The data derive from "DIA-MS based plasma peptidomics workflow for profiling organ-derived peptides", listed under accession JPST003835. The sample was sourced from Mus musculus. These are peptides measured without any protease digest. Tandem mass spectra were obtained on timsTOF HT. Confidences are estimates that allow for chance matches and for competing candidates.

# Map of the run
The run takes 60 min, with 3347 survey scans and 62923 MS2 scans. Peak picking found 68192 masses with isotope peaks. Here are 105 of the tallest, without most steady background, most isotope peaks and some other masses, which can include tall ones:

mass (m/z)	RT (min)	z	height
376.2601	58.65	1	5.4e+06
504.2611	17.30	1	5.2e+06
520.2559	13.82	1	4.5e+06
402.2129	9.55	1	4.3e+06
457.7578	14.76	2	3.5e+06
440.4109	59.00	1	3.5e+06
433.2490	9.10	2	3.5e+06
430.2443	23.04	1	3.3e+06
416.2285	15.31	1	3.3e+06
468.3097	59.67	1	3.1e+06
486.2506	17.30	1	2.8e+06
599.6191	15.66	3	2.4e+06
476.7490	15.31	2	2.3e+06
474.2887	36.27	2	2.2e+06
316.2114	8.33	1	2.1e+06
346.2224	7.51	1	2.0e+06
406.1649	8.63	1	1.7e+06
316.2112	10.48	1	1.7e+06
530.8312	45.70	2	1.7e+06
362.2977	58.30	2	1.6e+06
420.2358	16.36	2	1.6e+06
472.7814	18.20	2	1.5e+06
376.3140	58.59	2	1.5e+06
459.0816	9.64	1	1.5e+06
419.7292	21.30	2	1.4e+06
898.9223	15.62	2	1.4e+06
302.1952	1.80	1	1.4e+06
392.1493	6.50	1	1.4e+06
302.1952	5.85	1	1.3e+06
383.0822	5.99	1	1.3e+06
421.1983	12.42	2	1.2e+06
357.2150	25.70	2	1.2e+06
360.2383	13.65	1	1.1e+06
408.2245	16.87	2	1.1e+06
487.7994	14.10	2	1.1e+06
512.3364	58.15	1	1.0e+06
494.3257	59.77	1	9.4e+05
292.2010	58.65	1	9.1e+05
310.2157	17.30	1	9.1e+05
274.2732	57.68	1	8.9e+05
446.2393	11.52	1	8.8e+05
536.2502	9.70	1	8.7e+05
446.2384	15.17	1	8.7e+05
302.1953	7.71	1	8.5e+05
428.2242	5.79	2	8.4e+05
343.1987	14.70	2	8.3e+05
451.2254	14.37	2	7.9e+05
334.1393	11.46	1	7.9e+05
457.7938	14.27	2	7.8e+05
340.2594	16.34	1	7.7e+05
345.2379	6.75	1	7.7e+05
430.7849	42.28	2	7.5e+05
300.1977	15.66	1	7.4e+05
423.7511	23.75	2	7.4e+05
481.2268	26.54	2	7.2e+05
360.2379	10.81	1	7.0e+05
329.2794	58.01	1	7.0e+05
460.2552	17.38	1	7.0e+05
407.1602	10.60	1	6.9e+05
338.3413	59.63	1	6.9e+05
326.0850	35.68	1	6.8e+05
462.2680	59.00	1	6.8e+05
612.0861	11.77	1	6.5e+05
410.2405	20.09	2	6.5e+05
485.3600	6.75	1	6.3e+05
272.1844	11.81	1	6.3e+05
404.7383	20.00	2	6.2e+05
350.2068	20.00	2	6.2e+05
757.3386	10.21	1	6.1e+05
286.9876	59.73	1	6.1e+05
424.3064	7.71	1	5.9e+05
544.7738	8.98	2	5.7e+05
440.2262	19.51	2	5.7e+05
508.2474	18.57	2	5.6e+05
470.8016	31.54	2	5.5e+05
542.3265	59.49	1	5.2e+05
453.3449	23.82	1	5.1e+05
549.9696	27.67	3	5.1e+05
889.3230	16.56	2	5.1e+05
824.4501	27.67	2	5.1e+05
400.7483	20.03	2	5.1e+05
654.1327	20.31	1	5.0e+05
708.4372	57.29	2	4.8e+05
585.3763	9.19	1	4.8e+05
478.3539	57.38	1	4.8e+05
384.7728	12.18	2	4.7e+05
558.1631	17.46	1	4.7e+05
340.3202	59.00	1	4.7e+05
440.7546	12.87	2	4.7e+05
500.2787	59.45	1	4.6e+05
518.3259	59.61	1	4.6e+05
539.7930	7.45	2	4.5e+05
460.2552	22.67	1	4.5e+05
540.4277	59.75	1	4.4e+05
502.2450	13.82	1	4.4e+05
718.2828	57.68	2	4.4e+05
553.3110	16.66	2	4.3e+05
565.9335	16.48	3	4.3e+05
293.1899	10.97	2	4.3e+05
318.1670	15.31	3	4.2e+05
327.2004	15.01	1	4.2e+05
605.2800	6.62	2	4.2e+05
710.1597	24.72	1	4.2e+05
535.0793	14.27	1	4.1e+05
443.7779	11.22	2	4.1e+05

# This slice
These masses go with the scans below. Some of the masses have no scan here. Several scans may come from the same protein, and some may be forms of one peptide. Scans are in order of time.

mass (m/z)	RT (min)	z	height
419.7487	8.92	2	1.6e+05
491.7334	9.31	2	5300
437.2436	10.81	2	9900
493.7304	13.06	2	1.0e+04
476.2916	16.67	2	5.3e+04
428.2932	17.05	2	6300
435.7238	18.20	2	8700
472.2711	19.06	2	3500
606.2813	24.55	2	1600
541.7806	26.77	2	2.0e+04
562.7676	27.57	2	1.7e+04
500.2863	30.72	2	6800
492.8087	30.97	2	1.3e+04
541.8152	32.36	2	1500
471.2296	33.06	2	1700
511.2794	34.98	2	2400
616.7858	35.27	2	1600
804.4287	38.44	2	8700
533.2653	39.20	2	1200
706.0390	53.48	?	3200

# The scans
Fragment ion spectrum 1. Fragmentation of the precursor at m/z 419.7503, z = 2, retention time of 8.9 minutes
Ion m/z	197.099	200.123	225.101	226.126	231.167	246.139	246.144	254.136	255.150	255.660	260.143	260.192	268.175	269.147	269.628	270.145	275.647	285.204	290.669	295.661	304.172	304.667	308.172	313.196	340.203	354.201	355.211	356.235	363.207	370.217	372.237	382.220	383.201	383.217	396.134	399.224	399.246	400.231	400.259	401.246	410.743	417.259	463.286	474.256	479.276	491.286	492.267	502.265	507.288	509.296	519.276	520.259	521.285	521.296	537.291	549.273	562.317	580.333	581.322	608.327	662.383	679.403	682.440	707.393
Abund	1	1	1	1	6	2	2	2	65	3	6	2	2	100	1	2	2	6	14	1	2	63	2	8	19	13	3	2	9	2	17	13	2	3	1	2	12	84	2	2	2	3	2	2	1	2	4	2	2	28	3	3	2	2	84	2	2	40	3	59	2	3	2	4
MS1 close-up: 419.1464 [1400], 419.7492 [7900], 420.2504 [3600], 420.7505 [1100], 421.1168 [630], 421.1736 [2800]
Annotated peaks: {"231.167": "y2", "313.196": "b3", "400.231": "b4", "537.291": "b5", "269.147": "b5++", "608.327": "b6", "304.667": "b6++", "707.393": "b7", "354.201": "b7++", "382.220": "b4-H2O", "383.201": "b4-NH3", "519.276": "b5-H2O", "520.259": "b5-NH3", "260.143": "b5-H2O++", "295.661": "b6-H2O++", "285.204": "a3", "372.237": "a4", "509.296": "a5", "580.333": "a6", "679.403": "a7", "410.743": "parent-H2O++", "308.172": "HAV internal"}
Rank 1: RGVSHAVL, 90%

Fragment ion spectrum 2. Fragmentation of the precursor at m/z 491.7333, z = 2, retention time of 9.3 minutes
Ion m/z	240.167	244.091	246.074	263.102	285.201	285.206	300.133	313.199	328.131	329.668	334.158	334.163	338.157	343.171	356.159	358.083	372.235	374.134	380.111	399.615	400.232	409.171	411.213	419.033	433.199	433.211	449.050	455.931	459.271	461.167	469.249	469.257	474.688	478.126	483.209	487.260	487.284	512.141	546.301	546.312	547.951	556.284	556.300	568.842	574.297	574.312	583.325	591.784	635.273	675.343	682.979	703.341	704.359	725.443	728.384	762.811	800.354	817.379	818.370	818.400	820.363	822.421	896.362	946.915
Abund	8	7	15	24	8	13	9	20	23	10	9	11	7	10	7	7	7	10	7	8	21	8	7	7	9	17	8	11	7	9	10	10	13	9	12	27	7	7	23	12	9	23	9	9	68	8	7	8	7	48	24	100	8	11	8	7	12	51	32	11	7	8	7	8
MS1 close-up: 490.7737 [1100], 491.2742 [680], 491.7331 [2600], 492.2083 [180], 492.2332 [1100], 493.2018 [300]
Annotated peaks: {"409.171": "y3", "313.199": "b3", "400.232": "b4", "487.260": "b5", "574.297": "b6", "703.341": "b7", "817.379": "b8", "263.102": "y2-NH3", "469.249": "b5-H2O", "556.284": "b6-H2O", "343.171": "b7-H2O++", "800.354": "b8-NH3", "285.206": "a3", "372.235": "a4", "459.271": "a5", "546.301": "a6", "675.343": "a7"}
Rank 1: RGVSSSENF, 99%

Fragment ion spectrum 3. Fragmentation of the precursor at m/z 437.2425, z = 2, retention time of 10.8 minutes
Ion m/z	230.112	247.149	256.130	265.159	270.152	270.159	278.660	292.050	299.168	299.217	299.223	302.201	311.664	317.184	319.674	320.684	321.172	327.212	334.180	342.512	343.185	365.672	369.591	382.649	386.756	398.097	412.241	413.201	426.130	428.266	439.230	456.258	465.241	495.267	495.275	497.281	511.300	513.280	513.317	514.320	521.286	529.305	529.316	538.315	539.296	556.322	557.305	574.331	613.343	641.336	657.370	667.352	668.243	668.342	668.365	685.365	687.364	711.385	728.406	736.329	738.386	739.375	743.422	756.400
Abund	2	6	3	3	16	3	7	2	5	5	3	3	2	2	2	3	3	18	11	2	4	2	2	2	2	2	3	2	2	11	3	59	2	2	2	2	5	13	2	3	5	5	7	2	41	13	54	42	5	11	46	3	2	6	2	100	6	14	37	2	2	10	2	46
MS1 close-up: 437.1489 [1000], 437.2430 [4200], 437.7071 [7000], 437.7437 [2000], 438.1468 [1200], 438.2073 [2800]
Annotated peaks: no assignments
Rank 1: no peptide assigned

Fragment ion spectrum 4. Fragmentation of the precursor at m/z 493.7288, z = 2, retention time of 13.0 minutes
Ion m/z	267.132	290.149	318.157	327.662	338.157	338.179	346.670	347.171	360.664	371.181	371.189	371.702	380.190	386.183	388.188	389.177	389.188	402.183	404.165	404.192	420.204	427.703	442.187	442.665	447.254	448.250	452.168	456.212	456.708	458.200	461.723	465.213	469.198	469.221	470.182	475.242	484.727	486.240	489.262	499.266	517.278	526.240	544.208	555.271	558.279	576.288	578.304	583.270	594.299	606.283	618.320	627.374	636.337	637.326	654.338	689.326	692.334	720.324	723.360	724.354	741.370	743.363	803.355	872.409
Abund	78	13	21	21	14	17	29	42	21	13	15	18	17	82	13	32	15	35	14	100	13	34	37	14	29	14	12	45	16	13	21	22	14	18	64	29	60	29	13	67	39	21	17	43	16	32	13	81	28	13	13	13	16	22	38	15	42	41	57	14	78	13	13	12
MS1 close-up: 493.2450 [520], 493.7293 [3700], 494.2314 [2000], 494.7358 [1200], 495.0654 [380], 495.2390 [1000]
Annotated peaks: {"267.132": "y2", "404.192": "y3", "517.278": "y4", "654.338": "y5", "741.370": "y6", "371.189": "y6++", "872.409": "y7", "465.213": "y8++", "470.182": "b5", "583.270": "b6", "720.324": "b7", "360.664": "b7++", "386.183": "y3-H2O", "499.266": "y4-H2O", "636.337": "y5-H2O", "723.360": "y6-H2O", "427.703": "y7-H2O++", "456.212": "y8-H2O++", "452.168": "b5-H2O", "803.355": "b8-H2O", "402.183": "b8-H2O++", "442.187": "a5", "555.271": "a6", "692.334": "a7", "484.727": "parent-H2O++", "469.221": "MSHL internal", "475.242": "SHLH internal"}
Rank 1: GGMSHLHTF, 99%

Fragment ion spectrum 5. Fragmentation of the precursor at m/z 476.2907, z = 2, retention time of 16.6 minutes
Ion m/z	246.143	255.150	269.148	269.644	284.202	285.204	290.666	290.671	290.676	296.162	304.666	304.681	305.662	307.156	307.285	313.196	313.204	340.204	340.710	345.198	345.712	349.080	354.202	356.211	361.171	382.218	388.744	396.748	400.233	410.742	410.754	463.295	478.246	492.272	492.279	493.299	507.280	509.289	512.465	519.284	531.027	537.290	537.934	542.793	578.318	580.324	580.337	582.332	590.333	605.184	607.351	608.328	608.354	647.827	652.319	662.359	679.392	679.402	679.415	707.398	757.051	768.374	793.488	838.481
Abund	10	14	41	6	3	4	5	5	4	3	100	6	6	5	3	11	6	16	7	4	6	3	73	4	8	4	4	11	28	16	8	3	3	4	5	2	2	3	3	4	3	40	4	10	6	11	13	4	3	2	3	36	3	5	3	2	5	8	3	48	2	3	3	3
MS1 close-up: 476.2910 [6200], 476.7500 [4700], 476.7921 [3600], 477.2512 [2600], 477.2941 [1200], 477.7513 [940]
Compared with scan 1, this peptide measures about 113.08 Da heavier. Recurring here: that scan's b3, b4, b5, b5++, b6, b6++, b7 and b7++.
Annotated peaks: {"313.196": "b3", "400.233": "b4", "537.290": "b5", "269.148": "b5++", "608.328": "b6", "304.666": "b6++", "707.398": "b7", "354.202": "b7++", "410.742": "b8++", "382.218": "b4-H2O", "519.284": "b5-H2O", "345.198": "b7-H2O++", "285.204": "a3", "580.337": "a6", "679.402": "a7"}
Rank 1: RGVSHAVLL, 95%

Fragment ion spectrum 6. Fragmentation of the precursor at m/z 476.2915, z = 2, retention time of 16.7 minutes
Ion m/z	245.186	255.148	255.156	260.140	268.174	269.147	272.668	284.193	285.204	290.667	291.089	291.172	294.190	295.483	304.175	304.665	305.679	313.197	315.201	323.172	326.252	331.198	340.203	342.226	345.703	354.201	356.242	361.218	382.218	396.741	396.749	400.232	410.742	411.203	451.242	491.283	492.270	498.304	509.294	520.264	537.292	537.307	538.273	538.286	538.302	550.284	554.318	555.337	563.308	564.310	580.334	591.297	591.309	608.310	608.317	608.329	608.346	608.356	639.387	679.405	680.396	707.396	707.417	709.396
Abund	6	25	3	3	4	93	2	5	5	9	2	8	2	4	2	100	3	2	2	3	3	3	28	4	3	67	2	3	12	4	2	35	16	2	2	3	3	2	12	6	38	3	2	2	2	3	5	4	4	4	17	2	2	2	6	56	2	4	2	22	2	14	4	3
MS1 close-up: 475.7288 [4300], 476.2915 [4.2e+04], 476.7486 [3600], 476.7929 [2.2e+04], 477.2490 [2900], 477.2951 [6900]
Same precursor as scan 5 and at about the same time. Shared peaks include scan 5's b4, b5, b5++, b6, b6++, b7, b7++ and b8++.
Annotated peaks: {"245.186": "y2", "639.387": "y6", "313.197": "b3", "400.232": "b4", "537.292": "b5", "269.147": "b5++", "608.329": "b6", "304.665": "b6++", "707.396": "b7", "354.201": "b7++", "410.742": "b8++", "382.218": "b4-H2O", "520.264": "b5-NH3", "260.140": "b5-H2O++", "591.297": "b6-NH3", "285.204": "a3", "509.294": "a5", "580.334": "a6", "679.405": "a7"}
Rank 1: RGVSHAVLL, 99%

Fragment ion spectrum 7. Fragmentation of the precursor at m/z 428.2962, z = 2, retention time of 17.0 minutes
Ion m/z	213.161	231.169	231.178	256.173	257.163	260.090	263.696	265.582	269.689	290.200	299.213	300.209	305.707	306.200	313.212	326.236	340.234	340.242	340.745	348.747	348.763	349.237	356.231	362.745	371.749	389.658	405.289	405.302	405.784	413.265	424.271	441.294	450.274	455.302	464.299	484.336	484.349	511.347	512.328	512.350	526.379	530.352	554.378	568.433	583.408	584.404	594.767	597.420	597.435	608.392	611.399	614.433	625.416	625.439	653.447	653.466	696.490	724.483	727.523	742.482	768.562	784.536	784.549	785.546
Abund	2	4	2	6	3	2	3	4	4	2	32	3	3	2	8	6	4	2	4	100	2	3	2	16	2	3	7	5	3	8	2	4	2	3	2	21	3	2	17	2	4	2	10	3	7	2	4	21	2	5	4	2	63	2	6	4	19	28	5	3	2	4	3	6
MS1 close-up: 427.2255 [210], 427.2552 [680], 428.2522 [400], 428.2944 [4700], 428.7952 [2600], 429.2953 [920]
Annotated peaks: {"231.169": "y2", "727.523": "y6", "784.536": "y7", "257.163": "b3", "413.265": "b4", "512.328": "b5", "625.416": "b6", "313.212": "b6++", "724.483": "b7", "362.745": "b7++", "213.161": "y2-H2O", "608.392": "b6-NH3", "484.336": "a5", "597.420": "a6", "696.490": "a7", "441.294": "GKRV internal"}
Rank 1: AGKRVLVL, 90%

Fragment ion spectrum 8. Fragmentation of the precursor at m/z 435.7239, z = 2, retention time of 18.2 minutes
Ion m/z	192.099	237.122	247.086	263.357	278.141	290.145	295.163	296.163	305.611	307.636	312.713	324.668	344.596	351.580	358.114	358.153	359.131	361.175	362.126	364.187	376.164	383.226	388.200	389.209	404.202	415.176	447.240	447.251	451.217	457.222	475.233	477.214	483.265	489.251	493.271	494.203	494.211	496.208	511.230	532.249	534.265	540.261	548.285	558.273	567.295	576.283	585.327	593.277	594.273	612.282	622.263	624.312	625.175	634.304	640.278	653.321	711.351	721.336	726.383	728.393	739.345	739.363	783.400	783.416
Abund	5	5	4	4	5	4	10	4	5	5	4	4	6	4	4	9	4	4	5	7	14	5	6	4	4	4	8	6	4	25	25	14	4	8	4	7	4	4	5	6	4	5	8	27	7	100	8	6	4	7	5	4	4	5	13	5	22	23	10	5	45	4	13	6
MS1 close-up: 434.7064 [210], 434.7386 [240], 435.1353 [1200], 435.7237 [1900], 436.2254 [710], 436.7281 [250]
Annotated peaks: {"295.163": "y2", "726.383": "y6", "783.400": "y7", "376.164": "b4", "475.233": "b5", "576.283": "b6", "739.345": "b7", "358.153": "b4-H2O", "359.131": "b4-NH3", "457.222": "b5-H2O", "558.273": "b6-H2O", "721.336": "b7-H2O", "361.175": "b7-H2O++", "447.240": "a5", "548.285": "a6", "711.351": "a7", "364.187": "VTY internal", "388.200": "GCKV internal"}
Rank 1: SGCKVTYL, 99%

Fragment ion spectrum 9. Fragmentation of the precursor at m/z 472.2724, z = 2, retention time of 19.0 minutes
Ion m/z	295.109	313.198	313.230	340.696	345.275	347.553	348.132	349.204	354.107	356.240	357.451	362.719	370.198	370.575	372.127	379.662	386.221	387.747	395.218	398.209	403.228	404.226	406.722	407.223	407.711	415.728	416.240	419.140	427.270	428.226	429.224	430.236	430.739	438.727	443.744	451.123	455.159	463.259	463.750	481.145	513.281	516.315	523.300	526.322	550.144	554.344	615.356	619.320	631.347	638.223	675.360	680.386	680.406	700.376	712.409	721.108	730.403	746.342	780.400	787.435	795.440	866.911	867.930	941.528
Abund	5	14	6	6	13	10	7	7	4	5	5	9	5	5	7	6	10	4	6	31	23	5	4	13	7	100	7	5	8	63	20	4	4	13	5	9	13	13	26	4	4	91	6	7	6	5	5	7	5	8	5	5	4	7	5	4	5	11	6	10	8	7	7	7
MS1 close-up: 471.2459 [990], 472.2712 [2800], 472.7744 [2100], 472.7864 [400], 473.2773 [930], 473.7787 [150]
Annotated peaks: {"403.228": "y3", "516.315": "y4", "631.347": "y5", "730.403": "y6", "787.435": "y7", "313.198": "b3", "428.226": "b4", "349.204": "b6++", "406.722": "b7++", "712.409": "y6-H2O", "523.300": "b5-H2O", "680.386": "b6-NH3", "340.696": "b6-NH3++", "398.209": "b7-NH3++", "463.259": "parent-H2O++", "463.750": "parent-NH3++"}
Rank 1: RGVDIRDL, 99%

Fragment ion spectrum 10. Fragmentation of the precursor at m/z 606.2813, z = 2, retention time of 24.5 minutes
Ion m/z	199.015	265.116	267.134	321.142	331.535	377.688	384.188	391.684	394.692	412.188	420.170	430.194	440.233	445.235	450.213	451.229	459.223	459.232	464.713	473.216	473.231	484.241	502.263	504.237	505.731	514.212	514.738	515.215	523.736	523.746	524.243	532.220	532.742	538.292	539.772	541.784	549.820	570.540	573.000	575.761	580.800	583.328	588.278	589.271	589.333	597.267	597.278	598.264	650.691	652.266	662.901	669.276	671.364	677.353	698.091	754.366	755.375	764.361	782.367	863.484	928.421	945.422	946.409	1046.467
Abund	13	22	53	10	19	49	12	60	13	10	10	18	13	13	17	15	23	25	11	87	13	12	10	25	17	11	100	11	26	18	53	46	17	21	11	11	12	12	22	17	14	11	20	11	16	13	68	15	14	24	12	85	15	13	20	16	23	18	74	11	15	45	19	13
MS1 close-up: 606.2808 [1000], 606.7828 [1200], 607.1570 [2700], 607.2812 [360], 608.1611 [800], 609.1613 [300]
Annotated peaks: {"267.134": "y2", "430.194": "y3", "484.241": "y7++", "532.220": "b4", "669.276": "b5", "782.367": "b6", "391.684": "b6++", "945.422": "b7", "473.216": "b7++", "1046.467": "b8", "523.736": "b8++", "412.188": "y3-H2O", "514.212": "b4-H2O", "764.361": "b6-H2O", "514.738": "b8-H2O++", "754.366": "a6", "597.278": "parent-H2O++", "265.116": "YT internal", "538.292": "MRHL internal"}
Rank 1: EDMRHLYTF, 99%

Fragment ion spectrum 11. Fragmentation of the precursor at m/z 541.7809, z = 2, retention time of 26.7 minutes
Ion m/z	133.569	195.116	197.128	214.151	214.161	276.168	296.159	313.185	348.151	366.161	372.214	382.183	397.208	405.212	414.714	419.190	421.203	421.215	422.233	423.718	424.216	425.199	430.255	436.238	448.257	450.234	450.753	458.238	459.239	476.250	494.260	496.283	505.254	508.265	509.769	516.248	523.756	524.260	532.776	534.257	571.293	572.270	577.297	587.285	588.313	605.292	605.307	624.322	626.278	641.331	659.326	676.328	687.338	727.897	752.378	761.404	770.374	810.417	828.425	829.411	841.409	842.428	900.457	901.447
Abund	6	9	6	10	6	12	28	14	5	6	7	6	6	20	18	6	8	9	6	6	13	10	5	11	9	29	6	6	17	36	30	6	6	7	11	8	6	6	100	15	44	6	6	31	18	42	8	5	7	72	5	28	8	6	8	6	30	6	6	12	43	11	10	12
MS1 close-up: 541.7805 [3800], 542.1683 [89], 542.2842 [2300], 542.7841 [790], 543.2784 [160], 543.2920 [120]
Annotated peaks: {"366.161": "y3", "494.260": "y4", "641.331": "y5", "770.374": "y6", "841.409": "y7", "421.203": "y7++", "313.185": "b3", "423.718": "b7++", "459.239": "b8++", "348.151": "y3-H2O", "476.250": "y4-H2O", "296.159": "b3-NH3", "424.216": "b4-H2O", "425.199": "b4-NH3", "571.293": "b5-H2O", "572.270": "b5-NH3", "828.425": "b7-H2O", "829.411": "b7-NH3", "414.714": "b7-H2O++", "900.457": "b8-NH3", "450.234": "b8-H2O++", "214.151": "a2", "532.776": "parent-H2O++", "276.168": "FK internal", "405.212": "EFK internal", "534.257": "EFKE internal"}
Rank 1: QIAEFKEAF, 99%

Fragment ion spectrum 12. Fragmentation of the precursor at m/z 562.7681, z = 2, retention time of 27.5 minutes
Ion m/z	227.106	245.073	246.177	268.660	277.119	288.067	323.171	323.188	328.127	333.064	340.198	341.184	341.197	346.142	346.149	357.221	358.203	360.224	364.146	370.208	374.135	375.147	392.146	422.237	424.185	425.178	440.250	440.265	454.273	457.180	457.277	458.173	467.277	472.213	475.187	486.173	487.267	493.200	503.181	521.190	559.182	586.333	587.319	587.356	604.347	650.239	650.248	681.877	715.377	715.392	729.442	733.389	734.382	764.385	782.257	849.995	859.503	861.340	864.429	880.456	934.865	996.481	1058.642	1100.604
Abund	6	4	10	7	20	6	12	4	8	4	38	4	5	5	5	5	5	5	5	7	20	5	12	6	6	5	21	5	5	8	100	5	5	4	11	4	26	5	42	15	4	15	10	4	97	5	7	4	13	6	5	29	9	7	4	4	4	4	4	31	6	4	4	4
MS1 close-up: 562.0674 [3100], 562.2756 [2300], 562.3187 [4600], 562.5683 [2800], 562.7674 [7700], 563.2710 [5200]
Annotated peaks: {"360.224": "y3", "457.277": "y4", "604.347": "y5", "733.389": "y6", "880.456": "y7", "245.073": "b2", "392.146": "b3", "521.190": "b4", "440.250": "y4-NH3", "587.319": "y5-NH3", "715.377": "y6-H2O", "374.135": "b3-H2O", "503.181": "b4-H2O", "650.248": "b5-H2O", "861.340": "b7-H2O", "364.146": "a3", "277.119": "FE internal", "340.198": "PNK internal", "424.185": "FEF internal", "487.267": "FPNK internal"}
Rank 1: EDFEFPNKV, 99%

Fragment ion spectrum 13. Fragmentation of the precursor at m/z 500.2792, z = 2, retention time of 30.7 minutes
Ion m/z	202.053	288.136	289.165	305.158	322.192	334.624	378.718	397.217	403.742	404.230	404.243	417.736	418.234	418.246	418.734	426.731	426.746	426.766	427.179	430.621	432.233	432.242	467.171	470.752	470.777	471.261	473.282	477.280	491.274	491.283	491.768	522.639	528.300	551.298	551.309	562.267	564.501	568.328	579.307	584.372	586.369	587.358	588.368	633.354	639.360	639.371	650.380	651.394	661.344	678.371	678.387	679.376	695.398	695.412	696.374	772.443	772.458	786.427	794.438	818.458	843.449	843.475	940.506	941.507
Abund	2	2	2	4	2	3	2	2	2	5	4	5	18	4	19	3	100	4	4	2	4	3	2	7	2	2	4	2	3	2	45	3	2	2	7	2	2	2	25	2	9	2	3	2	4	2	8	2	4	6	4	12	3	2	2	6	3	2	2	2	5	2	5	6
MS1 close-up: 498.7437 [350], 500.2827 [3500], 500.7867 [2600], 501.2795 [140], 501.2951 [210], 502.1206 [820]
Annotated peaks: {"322.192": "y2", "568.328": "y4", "639.360": "y5", "786.427": "y6", "843.449": "y7", "432.233": "b4", "579.307": "b5", "678.371": "b6", "417.736": "b7++", "305.158": "y2-NH3", "404.230": "y3-NH3", "551.298": "y4-NH3", "562.267": "b5-NH3", "661.344": "b6-NH3", "404.243": "a4", "551.309": "a5", "650.380": "a6", "491.274": "parent-H2O++", "491.768": "parent-NH3++"}
Rank 1: RGFAFVRF, 99%

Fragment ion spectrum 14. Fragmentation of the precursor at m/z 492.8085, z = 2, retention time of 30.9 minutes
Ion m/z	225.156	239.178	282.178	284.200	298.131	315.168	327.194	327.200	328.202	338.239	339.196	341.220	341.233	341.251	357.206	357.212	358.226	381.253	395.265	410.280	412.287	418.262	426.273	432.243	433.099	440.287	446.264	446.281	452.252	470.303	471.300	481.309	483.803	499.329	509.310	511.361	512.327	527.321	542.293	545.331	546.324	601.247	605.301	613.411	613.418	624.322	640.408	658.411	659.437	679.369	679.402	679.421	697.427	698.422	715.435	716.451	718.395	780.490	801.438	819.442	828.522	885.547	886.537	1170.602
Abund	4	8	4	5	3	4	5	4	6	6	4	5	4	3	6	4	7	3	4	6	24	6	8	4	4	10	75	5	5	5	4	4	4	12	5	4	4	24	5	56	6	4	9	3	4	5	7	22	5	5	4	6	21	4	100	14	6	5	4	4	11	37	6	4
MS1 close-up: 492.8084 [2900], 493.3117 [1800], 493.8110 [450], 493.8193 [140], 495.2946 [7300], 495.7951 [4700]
Annotated peaks: {"446.264": "y4", "545.331": "y5", "658.411": "y6", "715.435": "y7", "358.226": "y7++", "828.522": "y8", "885.547": "y9", "327.200": "b4", "440.287": "b5", "527.321": "y5-H2O", "640.408": "y6-H2O", "697.427": "y7-H2O", "698.422": "y7-NH3", "418.262": "b9-H2O++", "483.803": "parent-H2O++", "284.200": "LGL internal", "315.168": "KEG internal", "341.220": "GLGL internal", "357.212": "VKE internal", "470.303": "LVKE internal"}
Rank 1: VGLGLVKEGL, 99%

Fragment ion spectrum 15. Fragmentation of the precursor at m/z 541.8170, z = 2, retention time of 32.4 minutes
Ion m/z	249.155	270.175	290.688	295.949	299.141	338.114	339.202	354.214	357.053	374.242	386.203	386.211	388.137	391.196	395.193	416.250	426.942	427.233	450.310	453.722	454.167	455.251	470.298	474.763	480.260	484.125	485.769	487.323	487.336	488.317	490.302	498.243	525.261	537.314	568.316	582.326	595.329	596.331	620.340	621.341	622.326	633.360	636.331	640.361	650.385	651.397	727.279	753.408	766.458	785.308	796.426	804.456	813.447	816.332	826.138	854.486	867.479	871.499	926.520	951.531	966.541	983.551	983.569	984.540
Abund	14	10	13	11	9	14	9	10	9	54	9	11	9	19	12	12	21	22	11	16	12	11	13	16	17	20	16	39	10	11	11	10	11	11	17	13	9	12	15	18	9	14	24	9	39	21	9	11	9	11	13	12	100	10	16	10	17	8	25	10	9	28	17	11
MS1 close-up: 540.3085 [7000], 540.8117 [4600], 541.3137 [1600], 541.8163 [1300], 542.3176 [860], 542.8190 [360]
Annotated peaks: {"374.242": "y3", "487.323": "y4", "650.385": "y5", "813.447": "y6", "926.520": "y7", "983.551": "y8", "951.531": "b8", "470.298": "y4-NH3", "633.360": "y5-NH3", "796.426": "y6-NH3", "455.251": "y7-NH3++", "966.541": "y8-NH3", "391.196": "YIN internal"}
Rank 1: VGLYYINKI, 99%

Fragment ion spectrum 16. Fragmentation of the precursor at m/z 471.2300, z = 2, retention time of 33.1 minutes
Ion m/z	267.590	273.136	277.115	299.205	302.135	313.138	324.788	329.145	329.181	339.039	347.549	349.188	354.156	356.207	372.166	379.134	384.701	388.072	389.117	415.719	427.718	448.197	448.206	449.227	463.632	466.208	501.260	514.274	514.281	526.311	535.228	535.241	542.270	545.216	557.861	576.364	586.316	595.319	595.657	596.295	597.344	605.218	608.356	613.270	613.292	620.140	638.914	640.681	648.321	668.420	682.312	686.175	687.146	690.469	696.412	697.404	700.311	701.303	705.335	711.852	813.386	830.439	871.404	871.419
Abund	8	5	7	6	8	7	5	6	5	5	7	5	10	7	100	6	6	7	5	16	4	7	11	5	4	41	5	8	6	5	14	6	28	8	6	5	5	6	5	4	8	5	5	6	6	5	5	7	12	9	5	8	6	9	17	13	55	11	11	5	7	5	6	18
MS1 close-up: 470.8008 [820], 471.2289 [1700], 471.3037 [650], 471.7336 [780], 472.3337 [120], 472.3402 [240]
Annotated peaks: {"329.145": "y2", "466.208": "y3", "613.270": "y4", "700.311": "y5", "813.386": "y6", "329.181": "b4", "448.197": "y3-H2O"}
Rank 1: AGISFHYF, 99%

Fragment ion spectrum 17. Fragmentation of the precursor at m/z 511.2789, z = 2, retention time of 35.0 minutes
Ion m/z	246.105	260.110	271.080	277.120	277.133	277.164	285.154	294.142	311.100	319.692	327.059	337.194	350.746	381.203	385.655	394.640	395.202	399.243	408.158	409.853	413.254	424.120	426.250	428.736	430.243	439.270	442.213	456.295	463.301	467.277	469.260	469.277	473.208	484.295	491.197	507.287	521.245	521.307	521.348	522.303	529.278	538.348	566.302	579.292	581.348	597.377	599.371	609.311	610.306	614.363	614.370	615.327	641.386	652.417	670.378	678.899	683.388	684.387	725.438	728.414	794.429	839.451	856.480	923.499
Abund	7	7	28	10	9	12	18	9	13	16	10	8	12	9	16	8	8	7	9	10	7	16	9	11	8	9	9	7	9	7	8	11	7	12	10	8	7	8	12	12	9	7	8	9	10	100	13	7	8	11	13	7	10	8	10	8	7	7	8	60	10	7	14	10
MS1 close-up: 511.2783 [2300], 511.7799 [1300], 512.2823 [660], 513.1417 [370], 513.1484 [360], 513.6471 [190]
Annotated peaks: {"294.142": "y2", "609.311": "y5", "285.154": "b3", "413.254": "b4", "484.295": "b5", "597.377": "b6", "728.414": "b7", "856.480": "b8", "428.736": "b8++", "277.120": "y2-NH3", "408.158": "y3-NH3", "521.245": "y4-NH3", "839.451": "b8-NH3", "456.295": "a5"}
Rank 1: NGLKALMQF, 99%

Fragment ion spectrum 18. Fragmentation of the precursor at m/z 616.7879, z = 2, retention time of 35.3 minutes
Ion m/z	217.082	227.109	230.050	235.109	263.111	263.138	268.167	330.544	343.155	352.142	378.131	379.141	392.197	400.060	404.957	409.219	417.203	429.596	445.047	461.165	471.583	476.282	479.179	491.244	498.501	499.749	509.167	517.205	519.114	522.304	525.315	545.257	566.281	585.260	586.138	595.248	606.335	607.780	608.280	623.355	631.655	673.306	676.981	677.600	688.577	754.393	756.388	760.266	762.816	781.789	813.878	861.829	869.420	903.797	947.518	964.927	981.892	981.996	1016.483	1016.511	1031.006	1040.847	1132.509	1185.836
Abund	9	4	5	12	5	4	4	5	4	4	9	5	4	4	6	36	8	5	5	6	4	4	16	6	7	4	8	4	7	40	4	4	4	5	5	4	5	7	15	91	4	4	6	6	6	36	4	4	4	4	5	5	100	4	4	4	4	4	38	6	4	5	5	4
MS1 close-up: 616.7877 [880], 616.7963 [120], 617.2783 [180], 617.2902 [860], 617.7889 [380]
Annotated peaks: {"409.219": "y3", "522.304": "y4", "623.355": "y5", "754.393": "y6", "869.420": "y7", "1016.483": "y8", "217.082": "b2", "479.179": "b4", "392.197": "y3-NH3", "499.749": "y8-H2O++", "461.165": "b4-H2O", "607.780": "parent-H2O++", "608.280": "parent-NH3++", "378.131": "DFD internal"}
Rank 1: TDFDMTLSRF, 99%

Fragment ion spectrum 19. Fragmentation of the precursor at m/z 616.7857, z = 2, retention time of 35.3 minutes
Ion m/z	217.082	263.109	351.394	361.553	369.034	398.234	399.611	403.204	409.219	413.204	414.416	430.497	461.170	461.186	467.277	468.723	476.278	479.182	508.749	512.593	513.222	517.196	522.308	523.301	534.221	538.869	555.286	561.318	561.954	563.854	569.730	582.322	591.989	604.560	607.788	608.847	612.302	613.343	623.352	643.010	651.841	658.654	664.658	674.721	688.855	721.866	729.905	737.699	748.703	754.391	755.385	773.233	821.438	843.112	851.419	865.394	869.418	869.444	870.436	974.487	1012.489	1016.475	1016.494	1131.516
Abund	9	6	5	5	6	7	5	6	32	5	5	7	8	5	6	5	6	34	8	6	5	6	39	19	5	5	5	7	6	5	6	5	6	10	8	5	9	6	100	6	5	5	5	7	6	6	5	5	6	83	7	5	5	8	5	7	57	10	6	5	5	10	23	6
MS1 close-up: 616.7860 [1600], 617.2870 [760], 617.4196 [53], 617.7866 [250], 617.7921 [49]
Same precursor as scan 18 and at about the same time. Shared peaks include scan 18's b2, b4, y3, y4, y5, y6, y7 and y8.
Annotated peaks: {"409.219": "y3", "522.308": "y4", "623.352": "y5", "754.391": "y6", "869.418": "y7", "1016.494": "y8", "508.749": "y8++", "1131.516": "y9", "217.082": "b2", "479.182": "b4", "851.419": "y7-H2O", "461.170": "b4-H2O", "607.788": "parent-H2O++"}
Rank 1: TDFDMTLSRF, 99%

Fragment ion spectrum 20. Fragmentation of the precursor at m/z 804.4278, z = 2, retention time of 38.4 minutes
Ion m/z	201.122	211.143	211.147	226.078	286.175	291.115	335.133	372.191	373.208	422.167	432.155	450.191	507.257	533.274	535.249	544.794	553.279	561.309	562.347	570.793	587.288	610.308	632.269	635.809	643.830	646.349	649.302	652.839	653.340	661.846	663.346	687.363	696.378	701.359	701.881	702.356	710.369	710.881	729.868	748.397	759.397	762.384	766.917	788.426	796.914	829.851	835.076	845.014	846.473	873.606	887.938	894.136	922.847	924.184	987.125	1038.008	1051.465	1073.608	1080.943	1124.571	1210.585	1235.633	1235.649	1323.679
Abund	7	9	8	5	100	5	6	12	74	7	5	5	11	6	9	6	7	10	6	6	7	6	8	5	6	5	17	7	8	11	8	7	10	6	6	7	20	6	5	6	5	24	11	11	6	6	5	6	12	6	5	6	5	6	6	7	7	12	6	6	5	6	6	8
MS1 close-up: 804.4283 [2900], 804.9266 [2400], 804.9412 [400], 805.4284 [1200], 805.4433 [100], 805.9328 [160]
Annotated peaks: {"286.175": "y3", "373.208": "y4", "846.473": "y8", "1073.608": "y10", "201.122": "b2", "372.191": "b4", "535.249": "b5", "649.302": "b6", "762.384": "b7", "1235.649": "b11", "661.846": "b12++", "710.369": "b13++", "766.917": "b14++", "632.269": "b6-NH3", "652.839": "b12-H2O++", "653.340": "b12-NH3++", "701.359": "b13-H2O++", "507.257": "a5", "211.143": "PL internal", "335.133": "GNY internal", "422.167": "SGNY internal"}
Rank 1: ISGNYNLKTLMSPLG, 99%

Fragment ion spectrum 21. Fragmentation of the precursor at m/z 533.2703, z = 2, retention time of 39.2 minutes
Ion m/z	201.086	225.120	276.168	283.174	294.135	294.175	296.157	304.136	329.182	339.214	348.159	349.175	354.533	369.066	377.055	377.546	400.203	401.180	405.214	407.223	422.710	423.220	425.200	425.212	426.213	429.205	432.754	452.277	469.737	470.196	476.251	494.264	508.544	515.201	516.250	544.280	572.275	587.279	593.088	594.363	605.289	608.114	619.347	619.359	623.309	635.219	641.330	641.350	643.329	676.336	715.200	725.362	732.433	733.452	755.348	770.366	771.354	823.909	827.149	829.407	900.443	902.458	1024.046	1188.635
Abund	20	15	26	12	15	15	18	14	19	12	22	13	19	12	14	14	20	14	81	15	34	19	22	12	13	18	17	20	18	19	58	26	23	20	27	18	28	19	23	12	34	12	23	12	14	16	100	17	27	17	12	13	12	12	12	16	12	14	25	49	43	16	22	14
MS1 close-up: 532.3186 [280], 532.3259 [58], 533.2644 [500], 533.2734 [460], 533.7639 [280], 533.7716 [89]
Relative to scan 11, the neutral mass is about 17.02 Da lighter. The peaks in common include that scan's y4, y5 and y6. Shifted by that mass: that scan's b3 to 296.157.
Annotated peaks: {"494.264": "y4", "641.330": "y5", "770.366": "y6", "225.120": "b2", "296.157": "b3", "425.200": "b4", "572.275": "b5", "829.407": "b7", "900.443": "b8", "348.159": "y3-H2O", "476.251": "y4-H2O", "623.309": "y5-H2O", "329.182": "KEA internal", "405.214": "EFK internal"}
Rank 1: [Gln->pyro-Glu]-QIAEFKEAF, 99%

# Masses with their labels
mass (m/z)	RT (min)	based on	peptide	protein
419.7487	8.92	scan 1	RGVSHAVL	Retsat
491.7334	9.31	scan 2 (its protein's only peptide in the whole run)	RGVSSSENF	Slc6a12 (rests on one peptide)
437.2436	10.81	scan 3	no label	-
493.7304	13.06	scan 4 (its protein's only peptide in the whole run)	GGMSHLHTF	Trim14 (rests on one peptide)
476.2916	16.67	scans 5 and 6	RGVSHAVLL	Retsat
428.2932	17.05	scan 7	AGKRVLVL	Retsat
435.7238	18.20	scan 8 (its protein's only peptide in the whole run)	SGCKVTYL	Pid1 (rests on one peptide)
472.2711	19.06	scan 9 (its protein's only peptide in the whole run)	RGVDIRDL	Micall1 (rests on one peptide)
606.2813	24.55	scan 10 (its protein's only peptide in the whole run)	EDMRHLYTF	Trim7 (rests on one peptide)
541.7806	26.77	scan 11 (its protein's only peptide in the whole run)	QIAEFKEAF	Calm1 (or a close relative) (rests on one peptide)
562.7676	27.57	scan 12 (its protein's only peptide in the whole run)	EDFEFPNKV	Slc35f5 (rests on one peptide)
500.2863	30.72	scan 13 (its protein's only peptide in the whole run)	RGFAFVRF	Srsf2 (rests on one peptide)
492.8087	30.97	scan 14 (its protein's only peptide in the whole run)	VGLGLVKEGL	Snd1 (rests on one peptide)
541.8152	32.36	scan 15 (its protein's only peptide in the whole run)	VGLYYINKI	Krtcap2 (rests on one peptide)
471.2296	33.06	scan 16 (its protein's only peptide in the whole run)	AGISFHYF	Odr4 (rests on one peptide)
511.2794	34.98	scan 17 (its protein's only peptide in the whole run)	NGLKALMQF	Ubr1 (rests on one peptide)
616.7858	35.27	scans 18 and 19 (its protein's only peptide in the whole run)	TDFDMTLSRF	Nt5c3a (rests on one peptide)
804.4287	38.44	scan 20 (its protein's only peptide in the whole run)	ISGNYNLKTLMSPLG	Serpina1d (rests on one peptide)
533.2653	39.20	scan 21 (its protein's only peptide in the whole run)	[Gln->pyro-Glu]-QIAEFKEAF	Calm1 (or a close relative) (rests on one peptide)
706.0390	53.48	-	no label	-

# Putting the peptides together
- Scans 1, 5, 6 and 7: 3 peptides of All-trans-retinol 13,14-reductase (Retsat, Q64FW2). These scans cover residues 88-95 and 202-210 of its 609 residues.